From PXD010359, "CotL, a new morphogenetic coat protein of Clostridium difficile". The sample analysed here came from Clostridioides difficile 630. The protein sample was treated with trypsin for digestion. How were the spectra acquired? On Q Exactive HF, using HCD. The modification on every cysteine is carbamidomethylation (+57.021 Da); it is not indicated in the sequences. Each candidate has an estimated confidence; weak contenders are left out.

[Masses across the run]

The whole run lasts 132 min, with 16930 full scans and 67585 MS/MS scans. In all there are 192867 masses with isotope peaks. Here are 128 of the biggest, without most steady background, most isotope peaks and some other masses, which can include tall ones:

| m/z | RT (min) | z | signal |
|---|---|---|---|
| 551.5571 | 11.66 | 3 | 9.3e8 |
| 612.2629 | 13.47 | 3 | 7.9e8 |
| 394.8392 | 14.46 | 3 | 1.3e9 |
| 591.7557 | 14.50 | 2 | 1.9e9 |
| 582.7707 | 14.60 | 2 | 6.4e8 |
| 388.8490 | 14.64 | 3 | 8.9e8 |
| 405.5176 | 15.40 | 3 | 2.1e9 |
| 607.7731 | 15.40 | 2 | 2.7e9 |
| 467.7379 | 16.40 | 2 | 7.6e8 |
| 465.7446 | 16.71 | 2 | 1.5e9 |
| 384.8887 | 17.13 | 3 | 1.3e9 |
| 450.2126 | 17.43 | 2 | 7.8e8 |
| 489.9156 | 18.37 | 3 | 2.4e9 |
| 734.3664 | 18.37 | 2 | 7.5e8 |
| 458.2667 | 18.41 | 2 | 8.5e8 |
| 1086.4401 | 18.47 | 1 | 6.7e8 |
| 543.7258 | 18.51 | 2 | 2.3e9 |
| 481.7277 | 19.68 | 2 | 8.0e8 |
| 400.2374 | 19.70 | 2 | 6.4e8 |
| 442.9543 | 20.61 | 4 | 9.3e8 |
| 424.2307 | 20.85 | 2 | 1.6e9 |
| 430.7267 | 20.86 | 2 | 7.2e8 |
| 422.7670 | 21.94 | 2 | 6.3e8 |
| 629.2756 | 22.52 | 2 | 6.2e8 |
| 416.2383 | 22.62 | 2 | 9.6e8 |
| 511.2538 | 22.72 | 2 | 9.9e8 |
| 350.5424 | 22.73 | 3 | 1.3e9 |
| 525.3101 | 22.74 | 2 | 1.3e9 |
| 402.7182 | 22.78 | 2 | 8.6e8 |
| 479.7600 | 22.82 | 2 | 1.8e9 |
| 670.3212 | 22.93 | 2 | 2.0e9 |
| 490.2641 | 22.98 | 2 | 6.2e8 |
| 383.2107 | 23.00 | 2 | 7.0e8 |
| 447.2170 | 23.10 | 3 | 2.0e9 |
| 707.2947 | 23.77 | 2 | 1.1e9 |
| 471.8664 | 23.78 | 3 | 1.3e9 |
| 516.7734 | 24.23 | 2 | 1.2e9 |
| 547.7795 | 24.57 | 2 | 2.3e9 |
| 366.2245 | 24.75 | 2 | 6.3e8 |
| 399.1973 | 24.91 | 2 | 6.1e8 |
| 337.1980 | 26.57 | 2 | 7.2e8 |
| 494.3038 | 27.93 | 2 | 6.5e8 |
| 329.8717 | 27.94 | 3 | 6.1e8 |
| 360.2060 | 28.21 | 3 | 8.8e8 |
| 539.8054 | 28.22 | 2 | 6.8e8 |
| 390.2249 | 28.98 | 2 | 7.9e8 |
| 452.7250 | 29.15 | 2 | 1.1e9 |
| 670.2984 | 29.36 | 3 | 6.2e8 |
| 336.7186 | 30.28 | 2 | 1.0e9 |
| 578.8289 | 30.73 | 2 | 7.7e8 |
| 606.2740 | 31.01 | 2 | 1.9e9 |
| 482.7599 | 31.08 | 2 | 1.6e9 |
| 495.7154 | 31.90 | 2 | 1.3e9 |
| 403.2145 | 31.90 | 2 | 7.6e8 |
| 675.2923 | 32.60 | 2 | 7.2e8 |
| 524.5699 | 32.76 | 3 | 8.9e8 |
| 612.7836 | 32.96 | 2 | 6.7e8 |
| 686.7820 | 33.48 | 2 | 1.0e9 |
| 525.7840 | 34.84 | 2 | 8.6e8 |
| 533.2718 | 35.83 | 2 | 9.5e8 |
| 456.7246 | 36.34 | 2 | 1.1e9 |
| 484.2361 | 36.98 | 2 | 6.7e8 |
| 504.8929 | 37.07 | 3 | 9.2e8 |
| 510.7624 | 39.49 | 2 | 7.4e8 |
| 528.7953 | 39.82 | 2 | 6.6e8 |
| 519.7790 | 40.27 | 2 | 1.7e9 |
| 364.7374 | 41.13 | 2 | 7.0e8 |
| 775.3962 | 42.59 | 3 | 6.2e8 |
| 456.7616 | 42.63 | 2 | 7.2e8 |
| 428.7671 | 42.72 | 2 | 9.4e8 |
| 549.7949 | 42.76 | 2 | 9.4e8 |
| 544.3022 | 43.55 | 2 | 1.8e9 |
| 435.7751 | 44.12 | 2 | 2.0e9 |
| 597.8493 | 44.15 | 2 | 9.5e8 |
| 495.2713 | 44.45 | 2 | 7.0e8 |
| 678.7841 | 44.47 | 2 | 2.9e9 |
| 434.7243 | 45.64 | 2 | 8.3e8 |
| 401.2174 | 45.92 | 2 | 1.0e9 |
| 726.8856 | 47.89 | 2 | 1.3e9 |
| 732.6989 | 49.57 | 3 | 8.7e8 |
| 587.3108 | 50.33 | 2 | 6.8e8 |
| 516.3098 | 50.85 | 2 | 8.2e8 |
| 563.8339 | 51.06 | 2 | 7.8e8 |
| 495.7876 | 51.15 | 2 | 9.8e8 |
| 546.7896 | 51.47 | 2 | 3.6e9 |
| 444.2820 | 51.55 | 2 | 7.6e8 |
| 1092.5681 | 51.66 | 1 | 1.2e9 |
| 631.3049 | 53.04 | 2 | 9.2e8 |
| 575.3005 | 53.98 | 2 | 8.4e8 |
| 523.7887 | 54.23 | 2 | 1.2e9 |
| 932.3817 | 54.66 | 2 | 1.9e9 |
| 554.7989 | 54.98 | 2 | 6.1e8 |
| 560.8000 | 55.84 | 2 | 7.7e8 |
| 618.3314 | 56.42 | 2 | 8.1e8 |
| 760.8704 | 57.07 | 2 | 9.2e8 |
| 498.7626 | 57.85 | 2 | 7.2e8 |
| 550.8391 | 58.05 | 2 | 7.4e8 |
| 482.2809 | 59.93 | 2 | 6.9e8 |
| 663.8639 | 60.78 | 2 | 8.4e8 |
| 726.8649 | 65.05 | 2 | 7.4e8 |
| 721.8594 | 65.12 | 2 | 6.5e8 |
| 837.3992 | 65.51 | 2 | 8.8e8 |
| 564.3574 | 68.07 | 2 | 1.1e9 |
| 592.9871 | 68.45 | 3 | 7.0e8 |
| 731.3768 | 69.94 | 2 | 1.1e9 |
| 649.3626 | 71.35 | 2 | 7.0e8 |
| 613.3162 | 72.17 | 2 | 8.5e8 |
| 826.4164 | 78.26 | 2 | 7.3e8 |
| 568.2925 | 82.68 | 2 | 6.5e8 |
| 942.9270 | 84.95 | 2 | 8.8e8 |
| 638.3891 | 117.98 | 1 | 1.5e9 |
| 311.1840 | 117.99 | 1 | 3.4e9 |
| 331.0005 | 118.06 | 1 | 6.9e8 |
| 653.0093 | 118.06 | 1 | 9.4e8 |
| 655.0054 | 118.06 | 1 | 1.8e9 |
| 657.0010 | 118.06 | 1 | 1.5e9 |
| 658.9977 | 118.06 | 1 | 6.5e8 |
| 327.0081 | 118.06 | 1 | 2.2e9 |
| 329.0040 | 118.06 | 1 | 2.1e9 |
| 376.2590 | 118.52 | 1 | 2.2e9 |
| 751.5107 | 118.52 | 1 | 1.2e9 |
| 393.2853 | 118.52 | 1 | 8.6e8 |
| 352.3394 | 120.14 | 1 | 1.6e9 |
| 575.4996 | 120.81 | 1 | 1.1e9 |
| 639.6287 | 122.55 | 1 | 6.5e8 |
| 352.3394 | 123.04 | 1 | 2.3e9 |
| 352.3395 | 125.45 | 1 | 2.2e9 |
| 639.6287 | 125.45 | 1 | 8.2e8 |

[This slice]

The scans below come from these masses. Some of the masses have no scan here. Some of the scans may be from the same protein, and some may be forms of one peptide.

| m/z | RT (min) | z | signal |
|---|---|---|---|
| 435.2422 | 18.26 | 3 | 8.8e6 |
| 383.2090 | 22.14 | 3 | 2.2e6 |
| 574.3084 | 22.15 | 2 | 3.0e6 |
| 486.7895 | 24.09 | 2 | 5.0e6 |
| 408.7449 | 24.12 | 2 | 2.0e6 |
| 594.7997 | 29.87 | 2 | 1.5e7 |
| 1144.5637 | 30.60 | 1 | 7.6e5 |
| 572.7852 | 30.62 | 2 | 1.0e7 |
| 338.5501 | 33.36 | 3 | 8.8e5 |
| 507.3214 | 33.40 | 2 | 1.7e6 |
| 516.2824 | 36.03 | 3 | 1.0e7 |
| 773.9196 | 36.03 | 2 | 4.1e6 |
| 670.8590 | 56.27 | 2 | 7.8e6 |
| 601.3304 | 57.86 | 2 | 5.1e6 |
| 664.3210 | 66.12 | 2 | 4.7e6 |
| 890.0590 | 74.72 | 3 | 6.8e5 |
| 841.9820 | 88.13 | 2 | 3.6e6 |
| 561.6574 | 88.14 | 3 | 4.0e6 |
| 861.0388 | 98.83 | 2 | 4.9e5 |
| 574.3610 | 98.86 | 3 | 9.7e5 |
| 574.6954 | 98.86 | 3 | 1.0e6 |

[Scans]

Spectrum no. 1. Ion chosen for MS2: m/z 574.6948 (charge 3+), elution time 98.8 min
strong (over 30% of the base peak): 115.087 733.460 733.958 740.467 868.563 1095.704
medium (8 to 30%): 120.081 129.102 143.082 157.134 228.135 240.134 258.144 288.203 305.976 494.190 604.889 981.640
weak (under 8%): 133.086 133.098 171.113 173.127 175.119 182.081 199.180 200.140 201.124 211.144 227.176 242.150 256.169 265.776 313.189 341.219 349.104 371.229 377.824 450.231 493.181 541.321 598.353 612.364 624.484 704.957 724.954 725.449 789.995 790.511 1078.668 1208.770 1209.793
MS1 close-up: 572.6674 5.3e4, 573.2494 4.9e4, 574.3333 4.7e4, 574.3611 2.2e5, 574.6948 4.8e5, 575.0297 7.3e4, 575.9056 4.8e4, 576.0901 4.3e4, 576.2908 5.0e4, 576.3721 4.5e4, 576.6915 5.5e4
Ion assignments:
mz,ion
175.119,y1 +R
288.203,y2 +I
740.467,y6
868.563,y7 +K
981.640,y8 +I
1095.704,y9 +N
1208.770,y10 +L
604.889,y10²⁺
704.957,y12²⁺ +SI
733.460,y13²⁺ +G
789.995,y14²⁺ +I
143.082,b2 +AA
256.169,b3 +I
313.189,b4 +G
1078.668,b11
724.954,y13-NH3²⁺
115.087,a2
171.113,IG internal
173.127,SI-CO internal
199.180,IL-CO internal
200.140,LN-CO internal
201.124,SI internal
211.144,PI internal
227.176,IL internal
228.135,LN internal
240.134,IGS-H2O internal
242.150,AIG internal
258.144,IGS internal
341.219,ILN internal
371.229,IGSI internal
725.449,y13-NH3²⁺ M+1
733.958,y13²⁺ M+1
Possible identities: {"AAIGSILNIKPILEIR with an M+1 precursor": "secure, 99%"}
Protein: DegV family protein (CD630_05670, Q189B0)

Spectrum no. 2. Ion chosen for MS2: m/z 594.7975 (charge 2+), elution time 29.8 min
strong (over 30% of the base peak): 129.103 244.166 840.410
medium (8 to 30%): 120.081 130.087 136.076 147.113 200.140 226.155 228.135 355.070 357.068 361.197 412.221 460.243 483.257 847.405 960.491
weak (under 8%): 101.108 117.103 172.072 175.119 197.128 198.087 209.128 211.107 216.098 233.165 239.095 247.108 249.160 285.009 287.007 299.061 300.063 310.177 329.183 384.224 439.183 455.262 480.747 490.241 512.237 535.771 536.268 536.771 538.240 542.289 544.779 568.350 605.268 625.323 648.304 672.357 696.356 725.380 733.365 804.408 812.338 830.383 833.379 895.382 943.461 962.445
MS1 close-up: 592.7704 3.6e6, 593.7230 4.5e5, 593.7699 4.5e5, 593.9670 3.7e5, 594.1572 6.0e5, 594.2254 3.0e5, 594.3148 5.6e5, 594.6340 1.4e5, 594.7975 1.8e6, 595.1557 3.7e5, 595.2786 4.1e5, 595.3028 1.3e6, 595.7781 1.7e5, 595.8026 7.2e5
Ion assignments:
mz,ion
147.113,y1 +K
804.408,y7
172.072,b2 +GN
129.103,y1-H2O
130.087,y1-NH3
101.108,imm K
Possible identities: {"GNNVTNDVIDK": "probable, 90%"}
Protein: DNA polymerase III subunit delta (CD630_24740, Q182G0)

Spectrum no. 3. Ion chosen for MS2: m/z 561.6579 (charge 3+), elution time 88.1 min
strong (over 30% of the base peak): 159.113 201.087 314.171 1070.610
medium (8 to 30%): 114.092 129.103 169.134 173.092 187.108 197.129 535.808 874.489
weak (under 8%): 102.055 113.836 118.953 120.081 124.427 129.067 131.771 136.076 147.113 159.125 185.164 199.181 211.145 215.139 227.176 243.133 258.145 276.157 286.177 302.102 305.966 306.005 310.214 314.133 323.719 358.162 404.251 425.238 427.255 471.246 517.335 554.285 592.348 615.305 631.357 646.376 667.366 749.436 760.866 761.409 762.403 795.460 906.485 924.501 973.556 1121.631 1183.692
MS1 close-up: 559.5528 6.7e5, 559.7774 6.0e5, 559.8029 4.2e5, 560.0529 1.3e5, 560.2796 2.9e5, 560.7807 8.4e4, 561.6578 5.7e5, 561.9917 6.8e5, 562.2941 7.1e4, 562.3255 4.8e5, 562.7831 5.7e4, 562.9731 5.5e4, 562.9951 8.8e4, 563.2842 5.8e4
Ion assignments:
mz,ion
147.113,y1 +K
276.157,y2 +E
404.251,y3 +K
517.335,y4 +L
646.376,y5 +E
761.409,y6 +D
874.489,y7 +L
973.556,y8 +V
1070.610,y9 +P
535.808,y9²⁺
1183.692,y10 +L
592.348,y10²⁺
187.108,b2 +SV
258.145,b3 +A
129.103,y1-H2O
159.113,a2
169.134,PV-CO internal
173.092,AE-CO internal
197.129,PV internal
199.181,IL-CO internal
201.087,AE internal
211.145,LP internal
215.139,EI-CO internal
227.176,IL internal
243.133,EI internal
310.214,LPV internal
314.171,AEI internal
358.162,LDE internal
425.238,PVLD internal
427.255,AEIL internal
471.246,LDEL internal
554.285,PVLDE internal
667.366,PVLDEL internal
102.055,imm E
Possible identities: {"SVAEILPVLDELKEK": "secure, 99%"}
Protein: DegV family protein (CD630_05670, Q189B0)

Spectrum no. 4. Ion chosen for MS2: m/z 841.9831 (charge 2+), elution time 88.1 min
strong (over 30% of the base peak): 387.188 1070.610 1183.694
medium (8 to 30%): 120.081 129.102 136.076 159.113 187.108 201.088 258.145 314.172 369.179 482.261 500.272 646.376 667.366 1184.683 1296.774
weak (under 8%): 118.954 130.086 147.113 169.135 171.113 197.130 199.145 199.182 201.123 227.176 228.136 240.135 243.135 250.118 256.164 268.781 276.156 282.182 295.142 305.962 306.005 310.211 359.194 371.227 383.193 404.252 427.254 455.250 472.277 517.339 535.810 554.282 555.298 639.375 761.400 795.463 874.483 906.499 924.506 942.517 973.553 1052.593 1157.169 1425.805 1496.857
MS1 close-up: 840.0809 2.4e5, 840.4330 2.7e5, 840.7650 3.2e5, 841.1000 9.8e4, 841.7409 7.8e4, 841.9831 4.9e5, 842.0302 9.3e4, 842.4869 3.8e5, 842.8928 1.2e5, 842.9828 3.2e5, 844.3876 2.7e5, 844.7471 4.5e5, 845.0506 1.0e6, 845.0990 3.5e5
Same neutral mass as scan 3, in a different charge state and at about the same time. The peaks in common include that scan's y4, y5, y6, y7, y8, y9, y9²⁺ and y10.
Ion assignments:
mz,ion
147.113,y1 +K
276.156,y2 +E
404.252,y3 +K
517.339,y4 +L
646.376,y5 +E
761.400,y6 +D
874.483,y7 +L
973.553,y8 +V
1070.610,y9 +P
535.810,y9²⁺
1183.694,y10 +L
1296.774,y11 +I
1425.805,y12 +E
1496.857,y13 +A
187.108,b2 +SV
258.145,b3 +A
387.188,b4 +E
500.272,b5 +I
129.102,y1-H2O
130.086,y1-NH3
1052.593,y9-H2O
240.135,b3-H2O
369.179,b4-H2O
482.261,b5-H2O
159.113,a2
359.194,a4
472.277,a5
169.135,PV-CO internal
171.113,VA internal
197.130,PV internal
199.182,IL-CO internal
201.088,AE internal
227.176,IL internal
243.135,EI internal
310.211,LPV internal
314.172,AEI internal
371.227,ELK internal
427.254,AEIL internal
554.282,PVLDE internal
667.366,PVLDEL internal
Possible identities: {"SVAEILPVLDELKEK": "secure, 99%"}
Protein: DegV family protein (CD630_05670, Q189B0)

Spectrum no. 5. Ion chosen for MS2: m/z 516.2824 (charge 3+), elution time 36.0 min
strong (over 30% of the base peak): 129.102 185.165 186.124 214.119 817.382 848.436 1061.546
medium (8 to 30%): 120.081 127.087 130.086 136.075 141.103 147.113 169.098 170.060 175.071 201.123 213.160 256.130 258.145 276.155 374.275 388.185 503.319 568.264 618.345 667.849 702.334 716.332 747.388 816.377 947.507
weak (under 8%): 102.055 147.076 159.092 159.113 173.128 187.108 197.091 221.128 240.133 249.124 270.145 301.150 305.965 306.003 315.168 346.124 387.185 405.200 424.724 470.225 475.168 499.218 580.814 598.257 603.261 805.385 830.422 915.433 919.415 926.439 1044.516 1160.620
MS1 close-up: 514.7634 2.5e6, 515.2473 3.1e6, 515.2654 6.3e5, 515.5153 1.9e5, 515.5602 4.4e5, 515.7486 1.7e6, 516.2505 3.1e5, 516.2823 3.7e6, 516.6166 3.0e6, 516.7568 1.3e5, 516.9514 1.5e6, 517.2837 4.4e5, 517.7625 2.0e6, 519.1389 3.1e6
Ion assignments:
mz,ion
147.113,y1 +K
374.275,y3 +KV
503.319,y4 +E
618.345,y5 +D
747.388,y6 +E
848.436,y7 +T
424.724,y7²⁺
947.507,y8 +V
1061.546,y9 +N
1160.620,y10 +V
580.814,y10²⁺
667.849,y12²⁺ +SS
213.160,b2 +VL
1044.516,b10
129.102,y1-H2O
130.086,y1-NH3
830.422,y7-H2O
185.165,a2
147.076,SS-CO internal
159.113,SV-CO internal
169.098,SV-H2O internal
173.128,LS-CO internal
175.071,SS internal
186.124,VN-CO internal
187.108,SV internal
201.123,LS internal
214.119,VN internal
240.133,EK-H2O internal
258.145,EK internal
301.150,SVN internal
315.168,NVT internal
346.124,TED internal
388.185,SSVN internal
475.168,TEDE internal
102.055,imm E
Possible identities: {"VLSSVNVTEDEKVK": "secure, 99%"}
Protein: Peptidyl-prolyl isomerase (CD630_13570, Q18BM5)

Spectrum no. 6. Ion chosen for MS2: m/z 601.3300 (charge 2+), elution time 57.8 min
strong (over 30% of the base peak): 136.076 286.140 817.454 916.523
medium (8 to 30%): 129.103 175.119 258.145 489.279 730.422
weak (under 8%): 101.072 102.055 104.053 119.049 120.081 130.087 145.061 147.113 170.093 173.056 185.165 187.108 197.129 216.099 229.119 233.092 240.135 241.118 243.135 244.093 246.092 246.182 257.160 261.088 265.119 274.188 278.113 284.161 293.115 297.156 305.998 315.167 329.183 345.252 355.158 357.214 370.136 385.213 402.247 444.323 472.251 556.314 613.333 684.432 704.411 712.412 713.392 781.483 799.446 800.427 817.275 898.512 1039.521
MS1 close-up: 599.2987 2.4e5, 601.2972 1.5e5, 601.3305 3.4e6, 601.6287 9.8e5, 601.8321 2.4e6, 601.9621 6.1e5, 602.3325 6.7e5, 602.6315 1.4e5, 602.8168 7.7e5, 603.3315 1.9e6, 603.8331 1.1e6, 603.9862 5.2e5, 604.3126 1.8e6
Ion assignments:
mz,ion
175.119,y1 +R
274.188,y2 +V
402.247,y3 +Q
489.279,y4 +S
730.422,y6 +QI
817.454,y7 +S
916.523,y8 +V
173.056,b2 +DG
286.140,b3 +L
385.213,b4 +V
257.160,y2-NH3
472.251,y4-NH3
712.412,y6-H2O
799.446,y7-H2O
898.512,y8-H2O
145.061,a2
258.145,a3
357.214,a4
187.108,VS internal
216.099,SQ internal
297.156,VSQ-H2O internal
315.167,VSQ internal
329.183,SQI internal
101.072,imm Q
Possible identities: {"DGLVSQISQVR": "secure, 99%"}
Protein: DegV family protein (CD630_05670, Q189B0)

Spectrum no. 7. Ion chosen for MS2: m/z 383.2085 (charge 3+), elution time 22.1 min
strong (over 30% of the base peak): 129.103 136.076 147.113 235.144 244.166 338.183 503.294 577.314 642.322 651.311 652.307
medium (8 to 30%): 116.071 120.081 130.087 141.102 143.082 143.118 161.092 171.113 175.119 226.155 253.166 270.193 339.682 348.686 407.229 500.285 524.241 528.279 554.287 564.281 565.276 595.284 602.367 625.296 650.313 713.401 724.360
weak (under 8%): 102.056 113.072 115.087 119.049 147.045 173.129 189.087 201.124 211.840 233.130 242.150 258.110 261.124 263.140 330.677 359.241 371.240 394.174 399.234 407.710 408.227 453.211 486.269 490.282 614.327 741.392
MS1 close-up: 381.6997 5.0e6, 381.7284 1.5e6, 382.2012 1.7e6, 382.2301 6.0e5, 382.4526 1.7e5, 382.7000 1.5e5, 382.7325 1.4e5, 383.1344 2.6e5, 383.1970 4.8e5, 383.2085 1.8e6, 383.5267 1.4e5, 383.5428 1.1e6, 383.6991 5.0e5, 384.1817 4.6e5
Ion assignments:
mz,ion
147.113,y1 +K
244.166,y2 +P
407.229,y3 +Y
270.193,b2 +LR
399.234,b3 +E
528.279,b4 +E
642.322,b5 +N
741.392,b6 +V
129.103,y1-H2O
130.087,y1-NH3
226.155,y2-H2O
253.166,b2-NH3
625.296,b5-NH3
724.360,b6-NH3
371.240,a3
500.285,a4
614.327,a5
102.056,imm E
136.076,imm Y
Possible identities: {"LREENVYPK": "secure, 99%"}
Protein: DegV family protein (CD630_05670, Q189B0)

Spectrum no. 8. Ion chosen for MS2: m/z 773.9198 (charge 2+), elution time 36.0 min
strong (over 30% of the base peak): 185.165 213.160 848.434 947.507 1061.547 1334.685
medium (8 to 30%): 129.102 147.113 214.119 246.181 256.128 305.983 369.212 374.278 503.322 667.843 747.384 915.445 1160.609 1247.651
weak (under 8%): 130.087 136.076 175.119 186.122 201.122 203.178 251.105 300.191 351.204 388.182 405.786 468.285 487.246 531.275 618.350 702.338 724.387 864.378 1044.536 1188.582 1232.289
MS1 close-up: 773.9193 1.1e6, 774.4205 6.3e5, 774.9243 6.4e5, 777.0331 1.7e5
The same neutral mass as scan 5, at another charge and at about the same time. The peaks in common include that scan's y4, y5, y6, y7, y8, y9, y10 and y12²⁺.
Ion assignments:
mz,ion
147.113,y1 +K
246.181,y2 +V
374.278,y3 +K
503.322,y4 +E
618.350,y5 +D
747.384,y6 +E
848.434,y7 +T
947.507,y8 +V
1061.547,y9 +N
531.275,y9²⁺
1160.609,y10 +V
1247.651,y11 +S
1334.685,y12 +S
667.843,y12²⁺
724.387,y13²⁺ +L
213.160,b2 +VL
300.191,b3 +S
1044.536,b10
129.102,y1-H2O
130.087,y1-NH3
369.212,b4-H2O
468.285,b5-H2O
185.165,a2
186.122,VN-CO internal
201.122,LS internal
214.119,VN internal
388.182,SSVN internal
Possible identities: {"VLSSVNVTEDEKVK": "secure, 99%"}
Protein: Peptidyl-prolyl isomerase (CD630_13570, Q18BM5)

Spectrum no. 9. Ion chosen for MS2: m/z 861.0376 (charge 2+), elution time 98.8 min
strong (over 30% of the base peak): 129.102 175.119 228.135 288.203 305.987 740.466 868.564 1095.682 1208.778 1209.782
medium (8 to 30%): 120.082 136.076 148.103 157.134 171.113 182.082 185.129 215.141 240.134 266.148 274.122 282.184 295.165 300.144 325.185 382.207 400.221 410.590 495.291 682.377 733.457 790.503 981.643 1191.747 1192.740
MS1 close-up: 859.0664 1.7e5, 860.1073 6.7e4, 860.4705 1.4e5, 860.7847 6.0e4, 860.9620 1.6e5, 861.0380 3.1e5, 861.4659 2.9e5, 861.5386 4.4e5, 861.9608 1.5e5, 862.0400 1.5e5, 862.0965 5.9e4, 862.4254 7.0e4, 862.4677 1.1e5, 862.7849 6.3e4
Ion assignments:
mz,ion
175.119,y1 +R
288.203,y2 +I
740.466,y6
868.564,y7 +K
981.643,y8 +I
1095.682,y9 +N
1208.778,y10 +L
733.457,y13²⁺ +GSI
400.221,b5
1191.747,b12
382.207,b5-H2O
495.291,b6-H2O
157.134,AI-CO internal
171.113,IG internal
185.129,AI internal
228.135,LN internal
1192.740,b12 M+1
1209.782,y10 M+1
Possible identities: {"AAIGSILNIKPILEIR": "secure, 99%"}
Protein: DegV family protein (CD630_05670, Q189B0)

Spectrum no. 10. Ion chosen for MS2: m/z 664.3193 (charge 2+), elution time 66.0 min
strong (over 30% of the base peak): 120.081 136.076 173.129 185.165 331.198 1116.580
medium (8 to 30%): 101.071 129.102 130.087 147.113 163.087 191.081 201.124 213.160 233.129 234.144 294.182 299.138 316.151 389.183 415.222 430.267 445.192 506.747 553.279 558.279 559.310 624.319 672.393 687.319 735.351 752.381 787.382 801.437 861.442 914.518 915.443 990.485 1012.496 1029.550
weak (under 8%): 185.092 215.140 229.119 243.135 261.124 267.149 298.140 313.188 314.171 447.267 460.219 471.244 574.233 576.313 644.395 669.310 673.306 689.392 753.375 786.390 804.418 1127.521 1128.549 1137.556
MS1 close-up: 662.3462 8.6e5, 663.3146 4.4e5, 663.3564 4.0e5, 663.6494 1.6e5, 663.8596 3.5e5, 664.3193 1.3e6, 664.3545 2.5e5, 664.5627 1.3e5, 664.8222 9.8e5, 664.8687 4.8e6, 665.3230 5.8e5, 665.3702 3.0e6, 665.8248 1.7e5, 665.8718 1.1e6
Ion assignments:
mz,ion
147.113,y1 +K
294.182,y2 +F
553.279,y4 +MQ
624.319,y5 +A
752.381,y6 +Q
915.443,y7 +Y
1012.496,y8 +P
506.747,y8²⁺
1127.521,y9 +D
201.124,b2 +SL
316.151,b3 +D
129.102,y1-H2O
130.087,y1-NH3
735.351,y6-NH3
298.140,b3-H2O
173.129,a2
389.183,PYQ internal
460.219,PYQA internal
101.071,imm Q
120.081,imm F
136.076,imm Y
Possible identities: {"SLDPYQAMQFK": "secure, 99%"}
Protein: Peptidyl-prolyl isomerase (CD630_13570, Q18BM5)
Further peaks fit a co-eluting peptide: VISDIEIEVPSK (2+, m/z 664.87): b2 213.160, y2 234.144, y3 331.198, b4 415.222, y4 430.267, y5 559.310, y6 672.393, y7 801.437, y8 914.518, y9 1029.550, y10 1116.580

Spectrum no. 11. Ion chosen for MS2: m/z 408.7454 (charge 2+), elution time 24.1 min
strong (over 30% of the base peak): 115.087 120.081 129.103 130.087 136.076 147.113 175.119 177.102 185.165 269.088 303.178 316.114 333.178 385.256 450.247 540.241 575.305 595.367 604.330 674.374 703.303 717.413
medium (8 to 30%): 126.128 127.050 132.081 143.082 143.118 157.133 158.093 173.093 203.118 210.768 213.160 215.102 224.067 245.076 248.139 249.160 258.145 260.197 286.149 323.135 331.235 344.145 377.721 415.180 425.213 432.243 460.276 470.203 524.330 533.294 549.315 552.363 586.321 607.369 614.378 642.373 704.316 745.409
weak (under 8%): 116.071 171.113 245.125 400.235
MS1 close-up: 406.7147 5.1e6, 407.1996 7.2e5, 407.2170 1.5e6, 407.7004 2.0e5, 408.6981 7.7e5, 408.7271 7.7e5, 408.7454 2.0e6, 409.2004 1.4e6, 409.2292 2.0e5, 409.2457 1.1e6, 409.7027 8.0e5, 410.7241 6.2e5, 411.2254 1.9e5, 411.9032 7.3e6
Ion assignments:
mz,ion
147.113,y1 +K
333.178,y3 +GE
432.243,y4 +V
533.294,y5 +T
604.330,y6 +A
717.413,y7 +L
213.160,b2 +VL
129.103,y1-H2O
130.087,y1-NH3
258.145,y2-H2O
586.321,y6-H2O
185.165,a2
400.235,precursor-NH3²⁺
Possible identities: {"VLATVGEK": "probable, 95%"}
Protein: Peptidyl-prolyl isomerase (CD630_13570, Q18BM5)

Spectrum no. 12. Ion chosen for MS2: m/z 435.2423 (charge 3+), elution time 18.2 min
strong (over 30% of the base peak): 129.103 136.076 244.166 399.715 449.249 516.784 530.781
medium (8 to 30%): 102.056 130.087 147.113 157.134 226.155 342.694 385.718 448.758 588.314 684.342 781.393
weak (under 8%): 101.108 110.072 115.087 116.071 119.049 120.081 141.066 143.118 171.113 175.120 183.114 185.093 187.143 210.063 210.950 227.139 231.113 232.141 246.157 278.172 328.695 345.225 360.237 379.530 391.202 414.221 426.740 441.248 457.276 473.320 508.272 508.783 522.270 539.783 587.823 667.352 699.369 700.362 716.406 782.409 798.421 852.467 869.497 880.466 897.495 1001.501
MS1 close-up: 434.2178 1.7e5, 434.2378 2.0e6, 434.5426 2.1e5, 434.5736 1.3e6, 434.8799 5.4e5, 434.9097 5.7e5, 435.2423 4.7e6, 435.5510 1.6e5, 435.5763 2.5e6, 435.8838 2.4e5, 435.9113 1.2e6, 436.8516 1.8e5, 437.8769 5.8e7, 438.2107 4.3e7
Against scan 7, the neutral mass is about 156.10 Da heavier. Shared peaks include scan 7's y1 and y2. Shifted by that mass: that scan's b5 to 798.421 (b6 here), b6 to 897.495 (b7 here).
Ion assignments:
mz,ion
147.113,y1 +K
244.166,y2 +P
278.172,b4²⁺
342.694,b5²⁺ +E
798.421,b6 +N
399.715,b6²⁺
897.495,b7 +V
449.249,b7²⁺
530.781,b8²⁺ +Y
129.103,y1-H2O
130.087,y1-NH3
226.155,y2-H2O
227.139,y2-NH3
667.352,b5-NH3
781.393,b6-NH3
391.202,b6-NH3²⁺
880.466,b7-NH3
522.270,b8-NH3²⁺
869.497,a7
101.108,imm K
102.056,imm E
136.076,imm Y
Possible identities: {"RLREENVYPK": "secure, 99%"}
Protein: DegV family protein (CD630_05670, Q189B0)

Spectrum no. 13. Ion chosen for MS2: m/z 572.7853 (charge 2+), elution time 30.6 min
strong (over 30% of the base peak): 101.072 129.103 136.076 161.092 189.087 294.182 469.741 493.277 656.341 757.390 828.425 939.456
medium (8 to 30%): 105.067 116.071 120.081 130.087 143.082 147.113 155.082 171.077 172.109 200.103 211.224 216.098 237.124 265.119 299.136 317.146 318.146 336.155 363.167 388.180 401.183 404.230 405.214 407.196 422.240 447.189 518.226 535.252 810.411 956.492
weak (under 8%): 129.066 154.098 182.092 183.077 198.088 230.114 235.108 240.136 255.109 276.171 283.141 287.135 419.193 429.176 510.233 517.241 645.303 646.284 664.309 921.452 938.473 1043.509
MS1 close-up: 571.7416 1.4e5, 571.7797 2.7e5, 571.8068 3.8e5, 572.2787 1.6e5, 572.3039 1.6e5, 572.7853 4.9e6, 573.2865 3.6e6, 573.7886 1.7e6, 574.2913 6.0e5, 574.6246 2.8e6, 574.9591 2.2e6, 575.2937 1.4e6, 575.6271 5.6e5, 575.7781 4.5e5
Ion assignments:
mz,ion
147.113,y1 +K
294.182,y2 +F
422.240,y3 +Q
493.277,y4 +A
656.341,y5 +Y
757.390,y6 +T
828.425,y7 +A
956.492,y8 +Q
1043.509,y9 +S
189.087,b2 +TS
317.146,b3 +Q
388.180,b4 +A
129.103,y1-H2O
130.087,y1-NH3
276.171,y2-H2O
404.230,y3-H2O
405.214,y3-NH3
810.411,y7-H2O
938.473,y8-H2O
939.456,y8-NH3
469.741,y8-H2O²⁺
171.077,b2-H2O
299.136,b3-H2O
161.092,a2
172.109,QA-CO internal
198.088,SQ-H2O internal
200.103,QA internal
216.098,SQ internal
235.108,YA internal
237.124,TY-CO internal
265.119,TY internal
287.135,SQA internal
318.146,ATY-H2O internal
336.155,ATY internal
363.167,YAQ internal
407.196,ATYA internal
510.233,YAQF internal
101.072,imm Q
120.081,imm F
136.076,imm Y
Possible identities: {"TSQATYAQFK": "secure, 99%"}
Protein: DegV family protein (CD630_05670, Q189B0)

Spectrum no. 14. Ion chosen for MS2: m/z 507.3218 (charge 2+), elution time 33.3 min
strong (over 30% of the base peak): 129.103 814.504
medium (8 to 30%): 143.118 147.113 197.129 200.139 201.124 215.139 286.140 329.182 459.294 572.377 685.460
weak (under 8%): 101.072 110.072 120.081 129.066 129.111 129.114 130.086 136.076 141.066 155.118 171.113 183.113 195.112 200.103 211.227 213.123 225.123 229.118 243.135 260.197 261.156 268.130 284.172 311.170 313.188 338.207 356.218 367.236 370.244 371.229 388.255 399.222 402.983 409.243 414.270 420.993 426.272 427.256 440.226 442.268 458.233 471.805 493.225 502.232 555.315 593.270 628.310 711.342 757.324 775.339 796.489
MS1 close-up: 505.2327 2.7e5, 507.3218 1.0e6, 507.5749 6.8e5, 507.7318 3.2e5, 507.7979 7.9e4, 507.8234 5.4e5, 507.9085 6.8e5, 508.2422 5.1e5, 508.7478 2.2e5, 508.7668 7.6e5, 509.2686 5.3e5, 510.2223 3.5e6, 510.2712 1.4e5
Ion assignments:
mz,ion
147.113,y1 +K
260.197,y2 +I
388.255,y3 +Q
459.294,y4 +A
572.377,y5 +L
685.460,y6 +I
814.504,y7 +E
471.805,y8²⁺ +K
200.139,b2 +AK
329.182,b3 +E
442.268,b4 +I
129.103,y1-H2O
130.086,y1-NH3
370.244,y3-H2O
371.229,y3-NH3
796.489,y7-H2O
183.113,b2-NH3
311.170,b3-H2O
213.123,b4-NH3²⁺
414.270,a4
313.188,LAQ internal
338.207,EIL-H2O internal
356.218,EIL internal
426.272,ILAQ internal
427.256,EILA internal
101.072,imm Q
Possible identities: {"AKEILAQIK": "secure, 99%"}
Protein: Peptidyl-prolyl isomerase (CD630_13570, Q18BM5)

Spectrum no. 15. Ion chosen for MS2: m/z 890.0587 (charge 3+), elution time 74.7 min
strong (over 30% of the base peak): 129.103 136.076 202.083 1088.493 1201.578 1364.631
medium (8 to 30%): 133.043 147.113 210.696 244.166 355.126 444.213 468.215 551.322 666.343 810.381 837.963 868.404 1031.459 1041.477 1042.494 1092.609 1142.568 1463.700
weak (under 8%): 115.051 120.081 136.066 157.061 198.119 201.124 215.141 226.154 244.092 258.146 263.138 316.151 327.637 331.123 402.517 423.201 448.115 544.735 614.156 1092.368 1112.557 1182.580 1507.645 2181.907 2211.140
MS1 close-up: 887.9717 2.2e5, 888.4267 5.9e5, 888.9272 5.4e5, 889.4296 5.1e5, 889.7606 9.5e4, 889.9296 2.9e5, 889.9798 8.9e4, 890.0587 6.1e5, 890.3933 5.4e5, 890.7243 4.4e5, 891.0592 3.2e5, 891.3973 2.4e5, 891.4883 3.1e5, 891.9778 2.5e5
Ion assignments:
mz,ion
147.113,y1 +K
551.322,y4 +FKE
666.343,y5 +D
868.404,y7 +SD
1031.459,y8 +Y
1088.493,y9 +G
1201.578,y10 +I
1364.631,y11 +Y
1463.700,y12 +V
202.083,b2 +SN
129.103,y1-H2O
258.146,y2-H2O
201.124,LS internal
244.092,DQ internal
263.138,VY internal
316.151,DLS internal
331.123,SDQ internal
448.115,CGDD internal
120.081,imm F
133.043,imm C(cam)
136.076,imm Y
Possible identities: {"SNCGDDLSDQIVYIGYSDDFKEK": "probable, 90%"}
Protein: DegV family protein (CD630_05670, Q189B0)

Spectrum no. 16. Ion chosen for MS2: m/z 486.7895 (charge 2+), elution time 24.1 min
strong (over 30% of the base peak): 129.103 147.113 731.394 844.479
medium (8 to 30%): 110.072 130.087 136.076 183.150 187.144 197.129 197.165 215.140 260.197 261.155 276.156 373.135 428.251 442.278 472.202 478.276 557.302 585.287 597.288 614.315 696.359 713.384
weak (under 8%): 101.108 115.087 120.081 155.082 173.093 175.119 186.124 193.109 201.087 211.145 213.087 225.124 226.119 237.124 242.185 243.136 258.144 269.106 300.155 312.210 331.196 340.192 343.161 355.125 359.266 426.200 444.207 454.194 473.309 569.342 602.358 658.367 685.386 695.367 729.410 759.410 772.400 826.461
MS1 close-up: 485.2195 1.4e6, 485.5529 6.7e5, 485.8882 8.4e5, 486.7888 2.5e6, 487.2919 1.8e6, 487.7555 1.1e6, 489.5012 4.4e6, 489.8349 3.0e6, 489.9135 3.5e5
Ion assignments:
mz,ion
147.113,y1 +K
260.197,y2 +L
359.266,y3 +V
473.309,y4 +N
731.394,y6 +EE
844.479,y7 +I
242.185,b2 +KI
614.315,b5 +EEN
713.384,b6 +V
826.461,b7 +L
129.103,y1-H2O
130.087,y1-NH3
597.288,b5-NH3
695.367,b6-H2O
696.359,b6-NH3
101.108,a1
685.386,a6
478.276,precursor-NH3²⁺
343.161,ENV internal
355.125,EEN-H2O internal
373.135,EEN internal
472.202,EENV internal
Possible identities: {"KIEENVLK": "secure, 99%"}
Protein: Peptidyl-prolyl isomerase (CD630_13570, Q18BM5)

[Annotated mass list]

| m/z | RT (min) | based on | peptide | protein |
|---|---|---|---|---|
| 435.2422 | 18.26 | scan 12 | RLREENVYPK | DegV family protein (Q189B0) |
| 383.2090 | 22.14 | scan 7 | LREENVYPK | DegV family protein (Q189B0) |
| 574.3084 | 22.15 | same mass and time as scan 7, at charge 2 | LREENVYPK | DegV family protein (Q189B0) |
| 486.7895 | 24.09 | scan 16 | KIEENVLK | Peptidyl-prolyl isomerase (Q18BM5) |
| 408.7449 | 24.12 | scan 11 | VLATVGEK | Peptidyl-prolyl isomerase (Q18BM5) |
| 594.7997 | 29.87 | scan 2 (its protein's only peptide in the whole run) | GNNVTNDVIDK | DNA polymerase III subunit delta (Q182G0) (rests on one peptide) |
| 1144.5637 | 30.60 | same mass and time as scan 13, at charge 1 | TSQATYAQFK | DegV family protein (Q189B0) |
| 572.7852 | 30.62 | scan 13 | TSQATYAQFK | DegV family protein (Q189B0) |
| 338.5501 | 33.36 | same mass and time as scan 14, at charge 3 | AKEILAQIK | Peptidyl-prolyl isomerase (Q18BM5) |
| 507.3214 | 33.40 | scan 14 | AKEILAQIK | Peptidyl-prolyl isomerase (Q18BM5) |
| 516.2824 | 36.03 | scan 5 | VLSSVNVTEDEKVK | Peptidyl-prolyl isomerase (Q18BM5) |
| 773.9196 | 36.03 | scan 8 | VLSSVNVTEDEKVK | Peptidyl-prolyl isomerase (Q18BM5) |
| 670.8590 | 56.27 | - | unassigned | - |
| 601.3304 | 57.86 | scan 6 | DGLVSQISQVR | DegV family protein (Q189B0) |
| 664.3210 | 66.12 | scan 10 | SLDPYQAMQFK | Peptidyl-prolyl isomerase (Q18BM5) |
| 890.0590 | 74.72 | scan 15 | SNCGDDLSDQIVYIGYSDDFKEK | DegV family protein (Q189B0) |
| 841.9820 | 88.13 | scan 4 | SVAEILPVLDELKEK | DegV family protein (Q189B0) |
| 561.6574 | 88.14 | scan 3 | SVAEILPVLDELKEK | DegV family protein (Q189B0) |
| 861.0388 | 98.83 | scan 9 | AAIGSILNIKPILEIR | DegV family protein (Q189B0) |
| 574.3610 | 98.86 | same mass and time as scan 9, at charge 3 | AAIGSILNIKPILEIR | DegV family protein (Q189B0) |
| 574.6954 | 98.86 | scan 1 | AAIGSILNIKPILEIR with an M+1 precursor | DegV family protein (Q189B0) |

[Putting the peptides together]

- Scans 1, 3, 4, 6, 7, 9, 12, 13 and 15: 7 peptides of DegV family protein (CD630_05670, Q189B0). These scans cover residues 52-71, 139-153, 177-203 and 218-240 of its 282 residues.
- Scans 5, 8, 10, 11, 14 and 16: 5 peptides of Peptidyl-prolyl isomerase (CD630_13570, Q18BM5). These scans cover residues 5-12, 25-35, 74-81, 88-101 and 129-137 of its 251 residues.